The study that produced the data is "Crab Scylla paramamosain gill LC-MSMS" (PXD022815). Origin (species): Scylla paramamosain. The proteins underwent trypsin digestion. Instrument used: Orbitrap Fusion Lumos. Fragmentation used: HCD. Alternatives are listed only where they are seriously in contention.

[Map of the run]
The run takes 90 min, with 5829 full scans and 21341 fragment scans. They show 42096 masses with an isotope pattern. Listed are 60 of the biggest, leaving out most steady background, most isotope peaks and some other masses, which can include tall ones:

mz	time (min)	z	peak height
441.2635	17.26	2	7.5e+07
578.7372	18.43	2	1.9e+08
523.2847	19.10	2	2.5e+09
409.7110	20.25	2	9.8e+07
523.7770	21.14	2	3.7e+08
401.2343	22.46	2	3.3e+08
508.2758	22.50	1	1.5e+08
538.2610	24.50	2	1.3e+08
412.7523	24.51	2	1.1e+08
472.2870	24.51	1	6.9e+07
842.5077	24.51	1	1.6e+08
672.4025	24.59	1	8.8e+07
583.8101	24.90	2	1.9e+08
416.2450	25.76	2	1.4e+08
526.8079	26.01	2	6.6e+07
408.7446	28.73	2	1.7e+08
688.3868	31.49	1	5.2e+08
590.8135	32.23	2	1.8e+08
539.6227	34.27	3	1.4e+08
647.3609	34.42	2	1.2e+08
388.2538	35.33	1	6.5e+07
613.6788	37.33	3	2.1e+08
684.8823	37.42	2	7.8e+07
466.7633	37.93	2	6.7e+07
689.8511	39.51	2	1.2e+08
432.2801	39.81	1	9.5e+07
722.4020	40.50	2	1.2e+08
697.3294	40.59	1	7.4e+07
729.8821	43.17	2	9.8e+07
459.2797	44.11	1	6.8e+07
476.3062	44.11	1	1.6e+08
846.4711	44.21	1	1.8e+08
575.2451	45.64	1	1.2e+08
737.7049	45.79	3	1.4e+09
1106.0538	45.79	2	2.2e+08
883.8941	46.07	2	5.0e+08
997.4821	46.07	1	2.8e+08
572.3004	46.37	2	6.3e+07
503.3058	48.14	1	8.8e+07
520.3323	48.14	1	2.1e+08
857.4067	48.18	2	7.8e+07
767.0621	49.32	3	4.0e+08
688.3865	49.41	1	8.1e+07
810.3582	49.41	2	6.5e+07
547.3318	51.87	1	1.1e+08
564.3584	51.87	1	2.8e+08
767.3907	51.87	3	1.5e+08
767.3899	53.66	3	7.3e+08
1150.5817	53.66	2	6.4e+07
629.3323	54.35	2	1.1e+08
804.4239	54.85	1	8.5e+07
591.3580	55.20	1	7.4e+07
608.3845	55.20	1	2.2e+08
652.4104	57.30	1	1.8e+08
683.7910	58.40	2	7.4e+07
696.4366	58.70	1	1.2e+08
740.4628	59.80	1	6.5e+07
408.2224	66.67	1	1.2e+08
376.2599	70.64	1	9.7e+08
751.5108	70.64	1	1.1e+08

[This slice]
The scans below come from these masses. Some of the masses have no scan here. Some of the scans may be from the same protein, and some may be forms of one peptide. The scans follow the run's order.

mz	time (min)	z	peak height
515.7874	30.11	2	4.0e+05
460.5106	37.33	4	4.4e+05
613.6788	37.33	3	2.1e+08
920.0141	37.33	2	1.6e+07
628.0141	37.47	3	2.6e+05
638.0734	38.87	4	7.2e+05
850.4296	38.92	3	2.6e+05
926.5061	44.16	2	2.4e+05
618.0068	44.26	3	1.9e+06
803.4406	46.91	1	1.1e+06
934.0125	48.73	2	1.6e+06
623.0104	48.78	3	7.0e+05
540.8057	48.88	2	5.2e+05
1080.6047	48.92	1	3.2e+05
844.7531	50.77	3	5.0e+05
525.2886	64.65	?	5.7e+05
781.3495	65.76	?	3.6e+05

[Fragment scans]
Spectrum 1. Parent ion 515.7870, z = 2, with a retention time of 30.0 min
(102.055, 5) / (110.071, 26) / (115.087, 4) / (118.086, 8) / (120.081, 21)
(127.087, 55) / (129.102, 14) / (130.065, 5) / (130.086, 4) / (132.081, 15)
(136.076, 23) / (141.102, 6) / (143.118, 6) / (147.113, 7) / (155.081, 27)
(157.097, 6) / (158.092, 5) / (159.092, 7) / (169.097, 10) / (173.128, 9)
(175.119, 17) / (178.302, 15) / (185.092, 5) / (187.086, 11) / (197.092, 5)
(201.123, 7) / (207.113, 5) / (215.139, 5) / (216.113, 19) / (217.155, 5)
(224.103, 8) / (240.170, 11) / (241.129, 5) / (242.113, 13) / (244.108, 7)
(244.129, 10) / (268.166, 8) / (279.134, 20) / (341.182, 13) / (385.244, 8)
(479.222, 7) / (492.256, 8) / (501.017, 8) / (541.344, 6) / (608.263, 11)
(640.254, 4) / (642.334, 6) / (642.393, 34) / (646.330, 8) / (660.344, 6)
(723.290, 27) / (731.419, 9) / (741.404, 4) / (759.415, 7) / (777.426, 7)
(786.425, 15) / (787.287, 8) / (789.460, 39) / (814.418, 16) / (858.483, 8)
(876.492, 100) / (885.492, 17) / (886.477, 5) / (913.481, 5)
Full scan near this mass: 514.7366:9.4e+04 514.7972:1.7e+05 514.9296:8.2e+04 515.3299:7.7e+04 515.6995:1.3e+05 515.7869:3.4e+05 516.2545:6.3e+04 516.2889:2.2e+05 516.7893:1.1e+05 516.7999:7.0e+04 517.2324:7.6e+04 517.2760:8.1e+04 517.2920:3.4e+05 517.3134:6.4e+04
Annotated peaks: 118.086 [y1 +V]; 217.155 [y2 +V]; 385.244 [y4 +PA]; 541.344 [y5 +R]; 642.393 [y6 +T]; 789.460 [y7 +F]; 876.492 [y8 +S]; 155.081 [b2 +GP]; 242.113 [b3 +S]; 646.330 [b6 +FTR]; 814.418 [b8 +PA]; 913.481 [b9 +V]; 858.483 [y8-H2O]; 224.103 [b3-H2O]; 127.087 [a2]; 786.425 [a8]; 885.492 [a9]; 141.102 [internal-PA-CO]; 157.097 [internal-PS-CO]; 169.097 [internal-PA]; 185.092 [internal-PS]; 268.166 [internal-PAV]; 492.256 [internal-SFTR]; 120.081 [Imm-F]
Candidate: GPSFTRPAVV
P(correct): 99%

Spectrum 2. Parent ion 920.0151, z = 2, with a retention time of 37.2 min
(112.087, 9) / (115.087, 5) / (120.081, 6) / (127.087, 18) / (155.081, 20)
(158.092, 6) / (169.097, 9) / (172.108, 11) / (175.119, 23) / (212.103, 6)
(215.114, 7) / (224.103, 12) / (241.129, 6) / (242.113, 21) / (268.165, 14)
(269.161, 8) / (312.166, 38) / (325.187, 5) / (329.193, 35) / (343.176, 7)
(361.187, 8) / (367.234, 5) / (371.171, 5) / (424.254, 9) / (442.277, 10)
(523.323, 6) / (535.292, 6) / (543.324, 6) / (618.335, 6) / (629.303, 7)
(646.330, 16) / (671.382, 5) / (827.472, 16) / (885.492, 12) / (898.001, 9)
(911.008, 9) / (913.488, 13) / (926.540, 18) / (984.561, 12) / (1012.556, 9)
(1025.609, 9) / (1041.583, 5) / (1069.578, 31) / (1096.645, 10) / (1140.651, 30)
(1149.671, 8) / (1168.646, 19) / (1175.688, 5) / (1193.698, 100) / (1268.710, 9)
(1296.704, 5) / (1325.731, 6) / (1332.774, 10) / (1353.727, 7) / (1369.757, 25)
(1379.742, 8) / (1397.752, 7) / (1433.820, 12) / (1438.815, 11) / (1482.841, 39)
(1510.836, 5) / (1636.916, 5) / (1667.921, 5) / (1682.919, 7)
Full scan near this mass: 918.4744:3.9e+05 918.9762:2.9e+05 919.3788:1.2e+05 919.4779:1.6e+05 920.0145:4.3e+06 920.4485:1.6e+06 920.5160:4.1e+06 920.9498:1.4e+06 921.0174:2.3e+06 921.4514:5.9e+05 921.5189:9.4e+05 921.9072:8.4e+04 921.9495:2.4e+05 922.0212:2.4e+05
Relative to scan 1, this peptide measures about 808.46 Da heavier. The peaks in common include scan 1's b2, b3, b6 and b9. Shifted by that mass: that scan's y1 to 926.540 (y9 here), y2 to 1025.609 (y10 here), y4 to 1193.698 (y12 here).
Annotated peaks: 175.119 [y1 +R]; 329.193 [y3 +PG]; 442.277 [y4 +L]; 543.324 [y5 +T]; 671.382 [y6 +Q]; 827.472 [y8 +GV]; 926.540 [y9 +V]; 1025.609 [y10 +V]; 1096.645 [y11 +A]; 1193.698 [y12 +P]; 155.081 [b2 +GP]; 242.113 [b3 +S]; 646.330 [b6 +FTR]; 913.488 [b9 +PAV]; 1012.556 [b10 +V]; 1069.578 [b11 +G]; 535.292 [b11 2+]; 1168.646 [b12 +V]; 1296.704 [b13 +Q]; 1397.752 [b14 +T]; 1510.836 [b15 +L]; 158.092 [y1-NH3]; 215.114 [y2-NH3]; 312.166 [y3-NH3]; 1175.688 [y12-H2O]; 1332.774 [y13-NH3]; 1433.820 [y14-NH3]; 1667.921 [y16-NH3]; 224.103 [b3-H2O]; 371.171 [b4-H2O]; 629.303 [b6-NH3]; 1379.742 [b14-H2O]; 127.087 [a2]; 618.335 [a6]; 885.492 [a9]; 984.561 [a10]; 1041.583 [a11]; 1140.651 [a12]; 1268.710 [a13]; 1369.757 [a14]; 1482.841 [a15]; 911.008 [precursor-H2O 2+]; 169.097 [internal-PA]; 268.165 [internal-PAV]; 367.234 [internal-PAVV]; 424.254 [internal-PAVVG]; 523.323 [internal-PAVVGV]; 112.087 [Imm-R-NH3]; 120.081 [Imm-F]
Candidate: GPSFTRPAVVGVQTLPGR
P(correct): 99%

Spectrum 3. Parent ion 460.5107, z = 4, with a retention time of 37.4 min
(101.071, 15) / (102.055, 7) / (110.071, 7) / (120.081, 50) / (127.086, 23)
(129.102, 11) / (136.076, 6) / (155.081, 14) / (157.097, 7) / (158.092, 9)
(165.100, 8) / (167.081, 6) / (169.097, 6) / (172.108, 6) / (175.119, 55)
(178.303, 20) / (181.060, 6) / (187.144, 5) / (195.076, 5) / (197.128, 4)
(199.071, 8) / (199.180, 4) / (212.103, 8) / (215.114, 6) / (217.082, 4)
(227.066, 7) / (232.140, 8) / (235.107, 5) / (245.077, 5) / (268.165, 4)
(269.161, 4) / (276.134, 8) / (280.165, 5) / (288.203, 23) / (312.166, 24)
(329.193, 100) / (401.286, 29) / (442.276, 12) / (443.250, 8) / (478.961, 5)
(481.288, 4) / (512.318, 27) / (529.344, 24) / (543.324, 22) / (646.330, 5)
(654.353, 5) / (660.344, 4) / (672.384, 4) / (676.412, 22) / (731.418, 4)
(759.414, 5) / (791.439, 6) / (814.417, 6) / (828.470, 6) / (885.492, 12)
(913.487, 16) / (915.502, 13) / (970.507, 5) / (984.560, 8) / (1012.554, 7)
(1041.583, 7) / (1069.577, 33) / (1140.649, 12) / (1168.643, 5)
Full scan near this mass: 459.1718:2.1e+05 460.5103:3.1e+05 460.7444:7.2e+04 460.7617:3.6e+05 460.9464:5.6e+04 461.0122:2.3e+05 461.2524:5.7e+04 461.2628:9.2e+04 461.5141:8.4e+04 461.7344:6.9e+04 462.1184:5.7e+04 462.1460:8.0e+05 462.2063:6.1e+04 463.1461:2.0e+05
The same neutral mass as scan 2, at another charge and at about the same time. Recurring here: scan 2's b9, b10, b11, b12, y1, y3, y4 and y5.
Annotated peaks: 175.119 [y1 +R]; 232.140 [y2 +G]; 329.193 [y3 +P]; 165.100 [y3 2+]; 442.276 [y4 +L]; 543.324 [y5 +T]; 155.081 [b2 +GP]; 646.330 [b6]; 814.417 [b8 +PA]; 913.487 [b9 +V]; 1012.554 [b10 +V]; 1069.577 [b11 +G]; 1168.643 [b12 +V]; 158.092 [y1-NH3]; 215.114 [y2-NH3]; 312.166 [y3-NH3]; 654.353 [y6-NH3]; 127.086 [a2]; 885.492 [a9]; 984.560 [a10]; 1041.583 [a11]; 1140.649 [a12]; 129.102 [internal-VG-CO]; 157.097 [internal-VG]; 169.097 [internal-PA]; 235.107 [internal-SF]; 268.165 [internal-PAV]; 101.071 [Imm-Q]; 120.081 [Imm-F]
Candidate: GPSFTRPAVVGVQTLPGR
P(correct): 99%

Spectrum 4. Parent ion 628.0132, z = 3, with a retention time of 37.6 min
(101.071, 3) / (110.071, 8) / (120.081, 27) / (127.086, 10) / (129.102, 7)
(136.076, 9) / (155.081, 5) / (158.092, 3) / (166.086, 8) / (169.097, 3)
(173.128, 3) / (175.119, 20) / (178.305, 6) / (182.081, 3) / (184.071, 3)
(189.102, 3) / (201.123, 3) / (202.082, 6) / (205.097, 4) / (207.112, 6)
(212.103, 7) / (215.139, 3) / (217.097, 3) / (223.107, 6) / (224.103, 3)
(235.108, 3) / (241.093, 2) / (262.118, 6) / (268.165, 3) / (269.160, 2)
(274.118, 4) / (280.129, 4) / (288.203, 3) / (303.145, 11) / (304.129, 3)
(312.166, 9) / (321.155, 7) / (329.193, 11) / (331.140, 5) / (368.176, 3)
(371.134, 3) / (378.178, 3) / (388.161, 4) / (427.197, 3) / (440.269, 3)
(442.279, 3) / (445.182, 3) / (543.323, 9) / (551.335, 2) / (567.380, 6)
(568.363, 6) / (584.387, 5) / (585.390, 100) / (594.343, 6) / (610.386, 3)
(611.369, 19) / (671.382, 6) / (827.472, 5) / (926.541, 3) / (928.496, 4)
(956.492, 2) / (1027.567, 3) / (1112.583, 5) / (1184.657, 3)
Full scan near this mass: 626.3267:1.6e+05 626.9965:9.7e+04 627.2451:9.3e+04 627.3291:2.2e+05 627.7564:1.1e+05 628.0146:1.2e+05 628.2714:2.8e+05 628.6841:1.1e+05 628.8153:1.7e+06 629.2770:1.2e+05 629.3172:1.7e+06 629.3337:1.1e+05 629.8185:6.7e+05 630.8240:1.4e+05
Annotated peaks: no ion series assigned
Candidate: not identified

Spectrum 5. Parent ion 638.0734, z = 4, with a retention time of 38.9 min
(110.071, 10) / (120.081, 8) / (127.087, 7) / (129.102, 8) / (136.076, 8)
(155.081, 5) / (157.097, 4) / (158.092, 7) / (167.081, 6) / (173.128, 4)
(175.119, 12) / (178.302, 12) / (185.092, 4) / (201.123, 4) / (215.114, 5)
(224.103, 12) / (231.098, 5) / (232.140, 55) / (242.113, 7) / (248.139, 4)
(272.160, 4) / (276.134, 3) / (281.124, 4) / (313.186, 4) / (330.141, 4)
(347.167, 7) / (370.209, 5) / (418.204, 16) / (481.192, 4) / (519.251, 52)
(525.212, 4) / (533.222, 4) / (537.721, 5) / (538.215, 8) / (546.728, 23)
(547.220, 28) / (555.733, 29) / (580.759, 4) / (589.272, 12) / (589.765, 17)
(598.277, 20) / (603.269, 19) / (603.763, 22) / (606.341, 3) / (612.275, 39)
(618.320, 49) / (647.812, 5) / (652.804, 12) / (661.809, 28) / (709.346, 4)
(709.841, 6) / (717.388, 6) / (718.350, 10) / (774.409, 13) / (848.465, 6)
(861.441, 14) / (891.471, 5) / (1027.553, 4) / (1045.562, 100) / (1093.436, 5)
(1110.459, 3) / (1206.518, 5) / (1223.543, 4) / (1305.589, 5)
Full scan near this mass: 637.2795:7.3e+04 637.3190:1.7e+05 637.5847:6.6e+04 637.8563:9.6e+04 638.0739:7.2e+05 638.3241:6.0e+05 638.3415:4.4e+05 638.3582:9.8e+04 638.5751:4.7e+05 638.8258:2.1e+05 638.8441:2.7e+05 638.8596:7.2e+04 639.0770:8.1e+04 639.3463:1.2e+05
Annotated peaks: 175.119 [y1 +R]; 232.140 [y2 +G]; 347.167 [y3 +D]; 418.204 [y4 +A]; 519.251 [y5 +T]; 618.320 [y6 +V]; 717.388 [y7 +V]; 774.409 [y8 +G]; 861.441 [y9 +S]; 276.134 [b2 +QF]; 1110.459 [b9]; 555.733 [b9 2+]; 1223.543 [b10 +I]; 612.275 [b10 2+]; 661.809 [b11 2+ +V]; 718.350 [b12 2+ +L]; 158.092 [y1-NH3]; 215.114 [y2-NH3]; 330.141 [y3-NH3]; 1093.436 [b9-NH3]; 546.728 [b9-H2O 2+]; 547.220 [b9-NH3 2+]; 1206.518 [b10-NH3]; 603.269 [b10-H2O 2+]; 603.763 [b10-NH3 2+]; 1305.589 [b11-NH3]; 652.804 [b11-H2O 2+]; 709.346 [b12-H2O 2+]; 709.841 [b12-NH3 2+]; 248.139 [a2]; 127.087 [internal-GP-CO]; 129.102 [internal-VG-CO]; 155.081 [internal-GP]; 157.097 [internal-VG]; 167.081 [internal-PS-H2O]; 173.128 [internal-VT-CO]; 185.092 [internal-PS]; 201.123 [internal-VT]; 224.103 [internal-GPS-H2O]; 242.113 [internal-GPS]; 272.160 [internal-VTA]; 110.071 [Imm-H]; 120.081 [Imm-F]
Candidate: QFTHDEHTNIVLVGPSGVVTADGR
P(correct): 99%

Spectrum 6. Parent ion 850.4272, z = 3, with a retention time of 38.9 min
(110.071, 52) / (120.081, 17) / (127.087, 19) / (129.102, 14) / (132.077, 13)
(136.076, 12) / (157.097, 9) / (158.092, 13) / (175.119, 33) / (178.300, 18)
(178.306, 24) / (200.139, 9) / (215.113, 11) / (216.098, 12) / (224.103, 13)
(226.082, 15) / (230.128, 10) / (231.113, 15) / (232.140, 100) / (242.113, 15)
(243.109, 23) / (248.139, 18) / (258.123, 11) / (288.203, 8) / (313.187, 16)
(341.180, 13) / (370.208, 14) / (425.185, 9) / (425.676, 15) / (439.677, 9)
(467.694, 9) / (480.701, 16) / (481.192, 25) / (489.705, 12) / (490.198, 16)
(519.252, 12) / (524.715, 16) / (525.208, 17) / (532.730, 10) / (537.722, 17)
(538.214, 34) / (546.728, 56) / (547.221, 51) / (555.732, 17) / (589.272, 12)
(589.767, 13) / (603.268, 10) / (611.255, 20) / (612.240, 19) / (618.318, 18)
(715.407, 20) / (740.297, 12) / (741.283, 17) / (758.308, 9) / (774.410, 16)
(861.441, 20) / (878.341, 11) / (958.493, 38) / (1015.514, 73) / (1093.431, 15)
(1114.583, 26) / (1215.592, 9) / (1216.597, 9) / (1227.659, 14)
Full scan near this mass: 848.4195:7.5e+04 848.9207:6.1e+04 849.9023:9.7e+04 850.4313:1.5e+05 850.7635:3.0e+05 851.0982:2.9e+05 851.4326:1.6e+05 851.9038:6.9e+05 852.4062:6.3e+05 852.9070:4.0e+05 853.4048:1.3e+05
The same neutral mass as scan 5, in a different charge state and at about the same time. The peaks in common include that scan's b9 2+, y1, y2, y5, y6, y8 and y9.
Annotated peaks: 175.119 [y1 +R]; 232.140 [y2 +G]; 519.252 [y5 +TAD]; 618.318 [y6 +V]; 774.410 [y8 +GV]; 861.441 [y9 +S]; 958.493 [y10 +P]; 1015.514 [y11 +G]; 1114.583 [y12 +V]; 1227.659 [y13 +L]; 758.308 [b6]; 555.732 [b9 2+ +HTN]; 158.092 [y1-NH3]; 215.113 [y2-NH3]; 258.123 [b2-H2O]; 611.255 [b5-H2O]; 612.240 [b5-NH3]; 740.297 [b6-H2O]; 741.283 [b6-NH3]; 878.341 [b7-NH3]; 439.677 [b7-NH3 2+]; 489.705 [b8-H2O 2+]; 490.198 [b8-NH3 2+]; 1093.431 [b9-NH3]; 546.728 [b9-H2O 2+]; 547.221 [b9-NH3 2+]; 603.268 [b10-H2O 2+]; 248.139 [a2]; 129.102 [internal-VG-CO]; 157.097 [internal-VG]; 216.098 [internal-TN]; 224.103 [internal-GPS-H2O]; 242.113 [internal-GPS]; 341.180 [internal-VGPS]; 110.071 [Imm-H]; 120.081 [Imm-F]
Candidate: QFTHDEHTNIVLVGPSGVVTADGR
P(correct): 99%

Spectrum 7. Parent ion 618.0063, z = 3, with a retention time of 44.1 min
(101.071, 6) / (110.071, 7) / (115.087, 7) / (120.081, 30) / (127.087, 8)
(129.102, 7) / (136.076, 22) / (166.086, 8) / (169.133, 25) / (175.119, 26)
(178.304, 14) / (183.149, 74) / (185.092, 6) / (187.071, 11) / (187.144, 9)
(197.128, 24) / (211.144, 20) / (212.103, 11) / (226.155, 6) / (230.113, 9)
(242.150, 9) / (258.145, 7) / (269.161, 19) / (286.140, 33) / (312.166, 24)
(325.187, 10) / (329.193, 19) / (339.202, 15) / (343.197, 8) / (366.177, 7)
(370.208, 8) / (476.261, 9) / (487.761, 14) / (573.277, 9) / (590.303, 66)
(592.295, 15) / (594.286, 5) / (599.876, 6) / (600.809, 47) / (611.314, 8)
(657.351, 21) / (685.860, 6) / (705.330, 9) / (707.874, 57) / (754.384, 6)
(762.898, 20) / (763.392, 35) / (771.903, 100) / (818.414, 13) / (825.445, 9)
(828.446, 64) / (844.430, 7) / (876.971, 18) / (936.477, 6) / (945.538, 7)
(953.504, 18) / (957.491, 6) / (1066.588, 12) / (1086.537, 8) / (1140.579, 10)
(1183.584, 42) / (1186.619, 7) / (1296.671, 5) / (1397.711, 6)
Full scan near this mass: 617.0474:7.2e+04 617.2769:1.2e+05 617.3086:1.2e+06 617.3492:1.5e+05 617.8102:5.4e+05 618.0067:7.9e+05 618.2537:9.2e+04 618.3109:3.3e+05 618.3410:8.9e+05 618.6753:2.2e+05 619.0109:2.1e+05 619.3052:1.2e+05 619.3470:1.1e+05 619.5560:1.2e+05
Annotated peaks: 175.119 [y1 +R]; 329.193 [y3 +PG]; 476.261 [y4 +F]; 590.303 [y5 +N]; 705.330 [y6 +D]; 818.414 [y7 +L]; 487.761 [y8 2+ +R]; 600.809 [y10 2+ +PE]; 657.351 [y11 2+ +L]; 707.874 [y12 2+ +T]; 771.903 [y13 2+ +Q]; 828.446 [y14 2+ +I]; 876.971 [y15 2+ +P]; 197.128 [b2 +VP]; 312.166 [y3-NH3]; 573.277 [y5-NH3]; 957.491 [y8-NH3]; 1086.537 [y9-NH3]; 1183.584 [y10-NH3]; 592.295 [y10-NH3 2+]; 1296.671 [y11-NH3]; 1397.711 [y12-NH3]; 762.898 [y13-H2O 2+]; 763.392 [y13-NH3 2+]; 169.133 [a2]; 183.149 [internal-PI-CO]; 211.144 [internal-PI]; 212.103 [internal-QT-H2O]; 230.113 [internal-QT]; 242.150 [internal-IQ]; 325.187 [internal-IQT-H2O]; 339.202 [internal-PIQ]; 343.197 [internal-IQT]; 611.314 [internal-PERLD]; 101.071 [Imm-Q]; 120.081 [Imm-F]
Candidate: VPIQTLPERLDNFPGR
P(correct): 99%

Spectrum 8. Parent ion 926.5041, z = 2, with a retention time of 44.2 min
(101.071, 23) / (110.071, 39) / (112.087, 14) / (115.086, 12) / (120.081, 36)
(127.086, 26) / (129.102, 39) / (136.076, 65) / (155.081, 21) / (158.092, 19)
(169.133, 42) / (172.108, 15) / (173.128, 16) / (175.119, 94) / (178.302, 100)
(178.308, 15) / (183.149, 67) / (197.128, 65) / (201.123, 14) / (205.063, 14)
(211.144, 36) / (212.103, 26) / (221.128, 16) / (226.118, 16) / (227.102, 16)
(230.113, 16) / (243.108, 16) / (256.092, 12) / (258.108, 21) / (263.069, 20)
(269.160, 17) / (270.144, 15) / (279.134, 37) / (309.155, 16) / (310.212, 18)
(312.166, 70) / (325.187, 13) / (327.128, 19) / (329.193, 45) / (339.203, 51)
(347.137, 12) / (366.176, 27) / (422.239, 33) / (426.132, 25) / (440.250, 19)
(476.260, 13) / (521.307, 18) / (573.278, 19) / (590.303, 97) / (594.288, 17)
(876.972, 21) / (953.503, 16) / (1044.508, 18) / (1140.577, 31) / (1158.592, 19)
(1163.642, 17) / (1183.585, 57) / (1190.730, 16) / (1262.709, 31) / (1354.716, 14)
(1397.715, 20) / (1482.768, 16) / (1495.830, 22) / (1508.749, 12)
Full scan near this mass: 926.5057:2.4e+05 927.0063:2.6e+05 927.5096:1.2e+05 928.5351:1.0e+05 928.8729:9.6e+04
Same neutral mass as scan 7, at another charge and at about the same time. The peaks in common include scan 7's b2, y1, y3, y4, y5 and y15 2+.
Annotated peaks: 175.119 [y1 +R]; 329.193 [y3 +PG]; 476.260 [y4 +F]; 590.303 [y5 +N]; 876.972 [y15 2+]; 197.128 [b2 +VP]; 310.212 [b3 +I]; 1262.709 [b11]; 158.092 [y1-NH3]; 312.166 [y3-NH3]; 573.278 [y5-NH3]; 1183.585 [y10-NH3]; 1397.715 [y12-NH3]; 521.307 [b5-H2O]; 169.133 [a2]; 339.203 [internal-PIQ]; 440.250 [internal-PIQT]; 101.071 [Imm-Q]; 112.087 [Imm-R-NH3]; 120.081 [Imm-F]
Candidate: VPIQTLPERLDNFPGR
P(correct): 90%

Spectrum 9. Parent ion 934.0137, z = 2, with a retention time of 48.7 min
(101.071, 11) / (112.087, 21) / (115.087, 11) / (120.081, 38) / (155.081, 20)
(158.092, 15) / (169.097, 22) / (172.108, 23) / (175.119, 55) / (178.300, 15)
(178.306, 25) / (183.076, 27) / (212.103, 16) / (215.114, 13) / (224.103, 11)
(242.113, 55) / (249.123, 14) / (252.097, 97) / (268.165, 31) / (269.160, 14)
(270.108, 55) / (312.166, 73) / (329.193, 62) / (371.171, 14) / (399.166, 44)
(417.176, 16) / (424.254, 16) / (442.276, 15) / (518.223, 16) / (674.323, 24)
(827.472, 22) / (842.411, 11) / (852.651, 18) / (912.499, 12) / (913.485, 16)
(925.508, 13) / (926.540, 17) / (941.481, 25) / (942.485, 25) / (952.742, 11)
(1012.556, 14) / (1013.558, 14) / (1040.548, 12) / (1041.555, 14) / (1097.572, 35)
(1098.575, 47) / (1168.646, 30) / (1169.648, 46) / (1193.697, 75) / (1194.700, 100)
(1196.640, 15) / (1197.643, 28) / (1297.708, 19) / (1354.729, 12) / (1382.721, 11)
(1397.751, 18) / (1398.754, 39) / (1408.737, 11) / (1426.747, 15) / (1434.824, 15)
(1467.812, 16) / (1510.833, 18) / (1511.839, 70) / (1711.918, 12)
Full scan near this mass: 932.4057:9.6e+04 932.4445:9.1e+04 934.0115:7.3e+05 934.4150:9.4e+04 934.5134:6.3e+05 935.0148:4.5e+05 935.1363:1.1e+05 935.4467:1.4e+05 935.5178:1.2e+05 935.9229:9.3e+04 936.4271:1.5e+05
Compared with scan 2, the neutral mass is about 28.00 Da heavier. Recurring here: that scan's y1, y3, y4, y8, y9 and y12. Shifted by that mass: that scan's b2 to 183.076, b3 to 270.108, b6 to 674.323, b9 to 941.481, b10 to 1040.548.
Annotated peaks: 175.119 [y1 +R]; 329.193 [y3 +PG]; 442.276 [y4 +L]; 827.472 [y8]; 926.540 [y9 +V]; 1193.697 [y12 +PAV]; 183.076 [b2 +(+27.99)-GP]; 270.108 [b3 +S]; 417.176 [b4 +F]; 518.223 [b5 +T]; 674.323 [b6 +R]; 842.411 [b8 +PA]; 941.481 [b9 +V]; 1040.548 [b10 +V]; 1097.572 [b11 +G]; 1196.640 [b12 +V]; 158.092 [y1-NH3]; 215.114 [y2-NH3]; 312.166 [y3-NH3]; 252.097 [b3-H2O]; 399.166 [b4-H2O]; 155.081 [a2]; 242.113 [a3]; 913.485 [a9]; 1012.556 [a10]; 1168.646 [a12]; 169.097 [internal-PA]; 249.123 [internal-FT]; 268.165 [internal-PAV]; 424.254 [internal-PAVVG]; 101.071 [Imm-Q]; 112.087 [Imm-R-NH3]; 120.081 [Imm-F]; 942.485 [b9 M+1]; 1013.558 [a10 M+1]; 1041.555 [b10 M+1]; 1098.575 [b11 M+1]; 1194.700 [y12 M+1]
Candidate: (+27.99)-GPSFTRPAVVGVQTLPGR
P(correct): 90%

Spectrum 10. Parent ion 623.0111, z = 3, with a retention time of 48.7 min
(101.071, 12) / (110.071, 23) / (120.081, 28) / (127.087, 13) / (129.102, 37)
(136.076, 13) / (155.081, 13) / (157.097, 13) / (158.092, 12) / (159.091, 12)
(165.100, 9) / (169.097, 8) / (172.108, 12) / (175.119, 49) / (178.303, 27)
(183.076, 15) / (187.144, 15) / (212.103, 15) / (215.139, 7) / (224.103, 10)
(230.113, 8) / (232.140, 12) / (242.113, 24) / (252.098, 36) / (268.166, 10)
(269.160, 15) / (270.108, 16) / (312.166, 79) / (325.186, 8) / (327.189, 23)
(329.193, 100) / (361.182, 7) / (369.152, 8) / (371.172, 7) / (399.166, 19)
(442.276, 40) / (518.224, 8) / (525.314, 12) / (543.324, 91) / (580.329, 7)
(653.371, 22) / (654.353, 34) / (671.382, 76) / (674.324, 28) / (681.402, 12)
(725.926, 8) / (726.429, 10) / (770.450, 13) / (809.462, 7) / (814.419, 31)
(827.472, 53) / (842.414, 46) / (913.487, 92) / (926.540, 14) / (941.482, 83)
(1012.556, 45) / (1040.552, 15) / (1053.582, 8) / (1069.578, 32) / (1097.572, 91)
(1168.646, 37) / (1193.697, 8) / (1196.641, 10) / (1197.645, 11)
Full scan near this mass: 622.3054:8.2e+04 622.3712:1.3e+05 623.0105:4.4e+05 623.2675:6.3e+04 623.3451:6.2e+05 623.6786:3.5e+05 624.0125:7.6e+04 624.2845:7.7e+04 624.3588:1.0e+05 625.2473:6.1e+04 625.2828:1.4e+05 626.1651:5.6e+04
Same neutral mass as scan 9, in a different charge state and at about the same time. The peaks in common include scan 9's b11, b12, y1, y3, y4, y8, y9 and y12.
Annotated peaks: 175.119 [y1 +R]; 232.140 [y2 +G]; 329.193 [y3 +P]; 165.100 [y3 2+]; 442.276 [y4 +L]; 543.324 [y5 +T]; 671.382 [y6 +Q]; 770.450 [y7 +V]; 827.472 [y8 +G]; 926.540 [y9 +V]; 1193.697 [y12 +PAV]; 725.926 [y14 2+ +TR]; 183.076 [b2 +(+27.99)-GP]; 270.108 [b3 +S]; 518.224 [b5 +FT]; 674.324 [b6 +R]; 842.414 [b8 +PA]; 941.482 [b9 +V]; 1040.552 [b10 +V]; 1097.572 [b11 +G]; 1196.641 [b12 +V]; 158.092 [y1-NH3]; 312.166 [y3-NH3]; 525.314 [y5-H2O]; 653.371 [y6-H2O]; 654.353 [y6-NH3]; 327.189 [y6-H2O 2+]; 809.462 [y8-H2O]; 252.098 [b3-H2O]; 399.166 [b4-H2O]; 155.081 [a2]; 242.113 [a3]; 814.419 [a8]; 913.487 [a9]; 1012.556 [a10]; 1069.578 [a11]; 1168.646 [a12]; 129.102 [internal-VG-CO]; 157.097 [internal-VG]; 169.097 [internal-PA]; 187.144 [internal-TL-CO]; 212.103 [internal-QT-H2O]; 215.139 [internal-TL]; 230.113 [internal-QT]; 268.166 [internal-PAV]; 101.071 [Imm-Q]; 120.081 [Imm-F]; 726.429 [y14 2+ M+1]; 1197.645 [b12 M+1]
Candidate: (+27.99)-GPSFTRPAVVGVQTLPGR
P(correct): 90%

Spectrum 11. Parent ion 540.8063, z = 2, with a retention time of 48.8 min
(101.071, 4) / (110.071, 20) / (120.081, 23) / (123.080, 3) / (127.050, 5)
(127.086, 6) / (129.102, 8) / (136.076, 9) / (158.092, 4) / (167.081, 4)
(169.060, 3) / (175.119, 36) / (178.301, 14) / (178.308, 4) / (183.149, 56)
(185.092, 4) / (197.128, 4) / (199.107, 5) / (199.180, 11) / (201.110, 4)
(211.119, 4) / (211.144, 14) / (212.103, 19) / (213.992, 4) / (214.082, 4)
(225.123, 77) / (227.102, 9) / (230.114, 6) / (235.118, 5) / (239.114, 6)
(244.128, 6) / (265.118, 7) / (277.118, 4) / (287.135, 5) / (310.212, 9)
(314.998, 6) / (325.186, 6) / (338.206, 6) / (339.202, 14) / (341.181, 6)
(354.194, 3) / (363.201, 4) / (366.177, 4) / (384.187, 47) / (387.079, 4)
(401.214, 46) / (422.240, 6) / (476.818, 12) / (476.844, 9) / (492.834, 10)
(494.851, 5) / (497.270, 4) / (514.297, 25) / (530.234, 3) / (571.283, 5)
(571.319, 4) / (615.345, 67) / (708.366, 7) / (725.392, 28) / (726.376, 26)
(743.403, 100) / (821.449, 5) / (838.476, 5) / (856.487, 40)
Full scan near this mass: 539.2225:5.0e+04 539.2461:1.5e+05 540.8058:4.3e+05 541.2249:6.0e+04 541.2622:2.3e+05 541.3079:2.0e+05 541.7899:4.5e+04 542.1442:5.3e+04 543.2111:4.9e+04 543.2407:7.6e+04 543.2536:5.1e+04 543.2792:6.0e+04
Annotated peaks: 175.119 [y1 +R]; 401.214 [y3 +PE]; 514.297 [y4 +L]; 615.345 [y5 +T]; 743.403 [y6 +Q]; 856.487 [y7 +I]; 225.123 [b2 +(+27.99)-VP]; 338.206 [b3 +I]; 158.092 [y1-NH3]; 287.135 [y2-NH3]; 384.187 [y3-NH3]; 497.270 [y4-NH3]; 725.392 [y6-H2O]; 726.376 [y6-NH3]; 363.201 [y6-H2O 2+]; 838.476 [y7-H2O]; 197.128 [a2]; 310.212 [a3]; 183.149 [internal-PI-CO]; 199.107 [internal-PE-CO]; 211.144 [internal-PI]; 212.103 [internal-QT-H2O]; 227.102 [internal-PE]; 230.114 [internal-QT]; 339.202 [internal-PIQ]; 101.071 [Imm-Q]
Candidate: (+27.99)-VPIQTLPER
P(correct): 85%

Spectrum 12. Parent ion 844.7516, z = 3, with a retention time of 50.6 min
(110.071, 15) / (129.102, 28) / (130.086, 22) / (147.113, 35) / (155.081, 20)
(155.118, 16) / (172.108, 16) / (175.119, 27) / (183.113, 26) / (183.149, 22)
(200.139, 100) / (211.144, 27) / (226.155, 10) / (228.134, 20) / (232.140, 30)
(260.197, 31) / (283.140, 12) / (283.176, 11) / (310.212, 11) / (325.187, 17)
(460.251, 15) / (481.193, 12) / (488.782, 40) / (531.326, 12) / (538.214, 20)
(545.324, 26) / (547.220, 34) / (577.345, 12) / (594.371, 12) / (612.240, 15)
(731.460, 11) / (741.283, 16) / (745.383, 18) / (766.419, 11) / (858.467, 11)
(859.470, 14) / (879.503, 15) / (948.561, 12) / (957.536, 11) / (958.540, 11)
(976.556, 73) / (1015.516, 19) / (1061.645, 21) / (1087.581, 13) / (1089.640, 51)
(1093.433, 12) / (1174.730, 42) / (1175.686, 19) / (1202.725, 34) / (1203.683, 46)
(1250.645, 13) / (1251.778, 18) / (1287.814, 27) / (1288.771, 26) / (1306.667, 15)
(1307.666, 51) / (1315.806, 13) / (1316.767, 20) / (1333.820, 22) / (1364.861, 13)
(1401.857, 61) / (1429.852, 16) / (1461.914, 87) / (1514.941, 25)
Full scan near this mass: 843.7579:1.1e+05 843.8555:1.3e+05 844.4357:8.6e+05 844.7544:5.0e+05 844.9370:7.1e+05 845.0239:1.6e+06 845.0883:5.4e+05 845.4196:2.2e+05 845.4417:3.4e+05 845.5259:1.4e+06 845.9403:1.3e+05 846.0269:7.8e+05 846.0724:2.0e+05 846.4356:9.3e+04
Relative to scan 6, the neutral mass is about 17.03 Da lighter. Shared peaks include that scan's y1, y2 and y11. Moved by the same mass, divided by the ion's charge: that scan's b6 to 741.283, b9 2+ to 547.220.
Annotated peaks: 175.119 [y1 +R]; 232.140 [y2 +G]; 1015.516 [y11]; 612.240 [b5]; 741.283 [b6 +E]; 1093.433 [b9 +HTN]; 547.220 [b9 2+]; 481.193 [b8-H2O 2+]; 538.214 [b9-H2O 2+]; 110.071 [Imm-H]
Candidate: (-17.03)-QFTHDEHTNIVLVGPSGVVTADGR
P(correct): 90%

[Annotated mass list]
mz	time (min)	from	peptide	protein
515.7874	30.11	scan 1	GPSFTRPAVV	Uncharacterized protein (A0AAW0UYQ3)
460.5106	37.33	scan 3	GPSFTRPAVVGVQTLPGR	Uncharacterized protein (A0AAW0UYQ3)
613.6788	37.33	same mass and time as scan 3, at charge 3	GPSFTRPAVVGVQTLPGR	Uncharacterized protein (A0AAW0UYQ3)
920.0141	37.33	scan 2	GPSFTRPAVVGVQTLPGR	Uncharacterized protein (A0AAW0UYQ3)
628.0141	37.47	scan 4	unassigned	-
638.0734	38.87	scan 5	QFTHDEHTNIVLVGPSGVVTADGR	Cuticle protein (A0AAW0U2L1)
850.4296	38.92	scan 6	QFTHDEHTNIVLVGPSGVVTADGR	Cuticle protein (A0AAW0U2L1)
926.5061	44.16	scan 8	VPIQTLPERLDNFPGR	Uncharacterized protein (A0AAW0UYQ3)
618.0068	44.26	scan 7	VPIQTLPERLDNFPGR	Uncharacterized protein (A0AAW0UYQ3)
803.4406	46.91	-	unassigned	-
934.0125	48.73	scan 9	(+27.99)-GPSFTRPAVVGVQTLPGR	Uncharacterized protein (A0AAW0UYQ3)
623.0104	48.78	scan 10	(+27.99)-GPSFTRPAVVGVQTLPGR	Uncharacterized protein (A0AAW0UYQ3)
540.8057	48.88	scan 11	(+27.99)-VPIQTLPER	Uncharacterized protein (A0AAW0UYQ3)
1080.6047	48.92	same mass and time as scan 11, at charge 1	(+27.99)-VPIQTLPER	Uncharacterized protein (A0AAW0UYQ3)
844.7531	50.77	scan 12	(-17.03)-QFTHDEHTNIVLVGPSGVVTADGR	Cuticle protein (A0AAW0U2L1)
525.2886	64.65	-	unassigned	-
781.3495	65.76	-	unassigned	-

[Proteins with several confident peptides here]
- Scans 1, 2, 3, 7, 8, 9, 10 and 11: 4 peptides of Uncharacterized protein (O3P69_007563, A0AAW0UYQ3). These scans cover residues 21-54 of its 132 residues.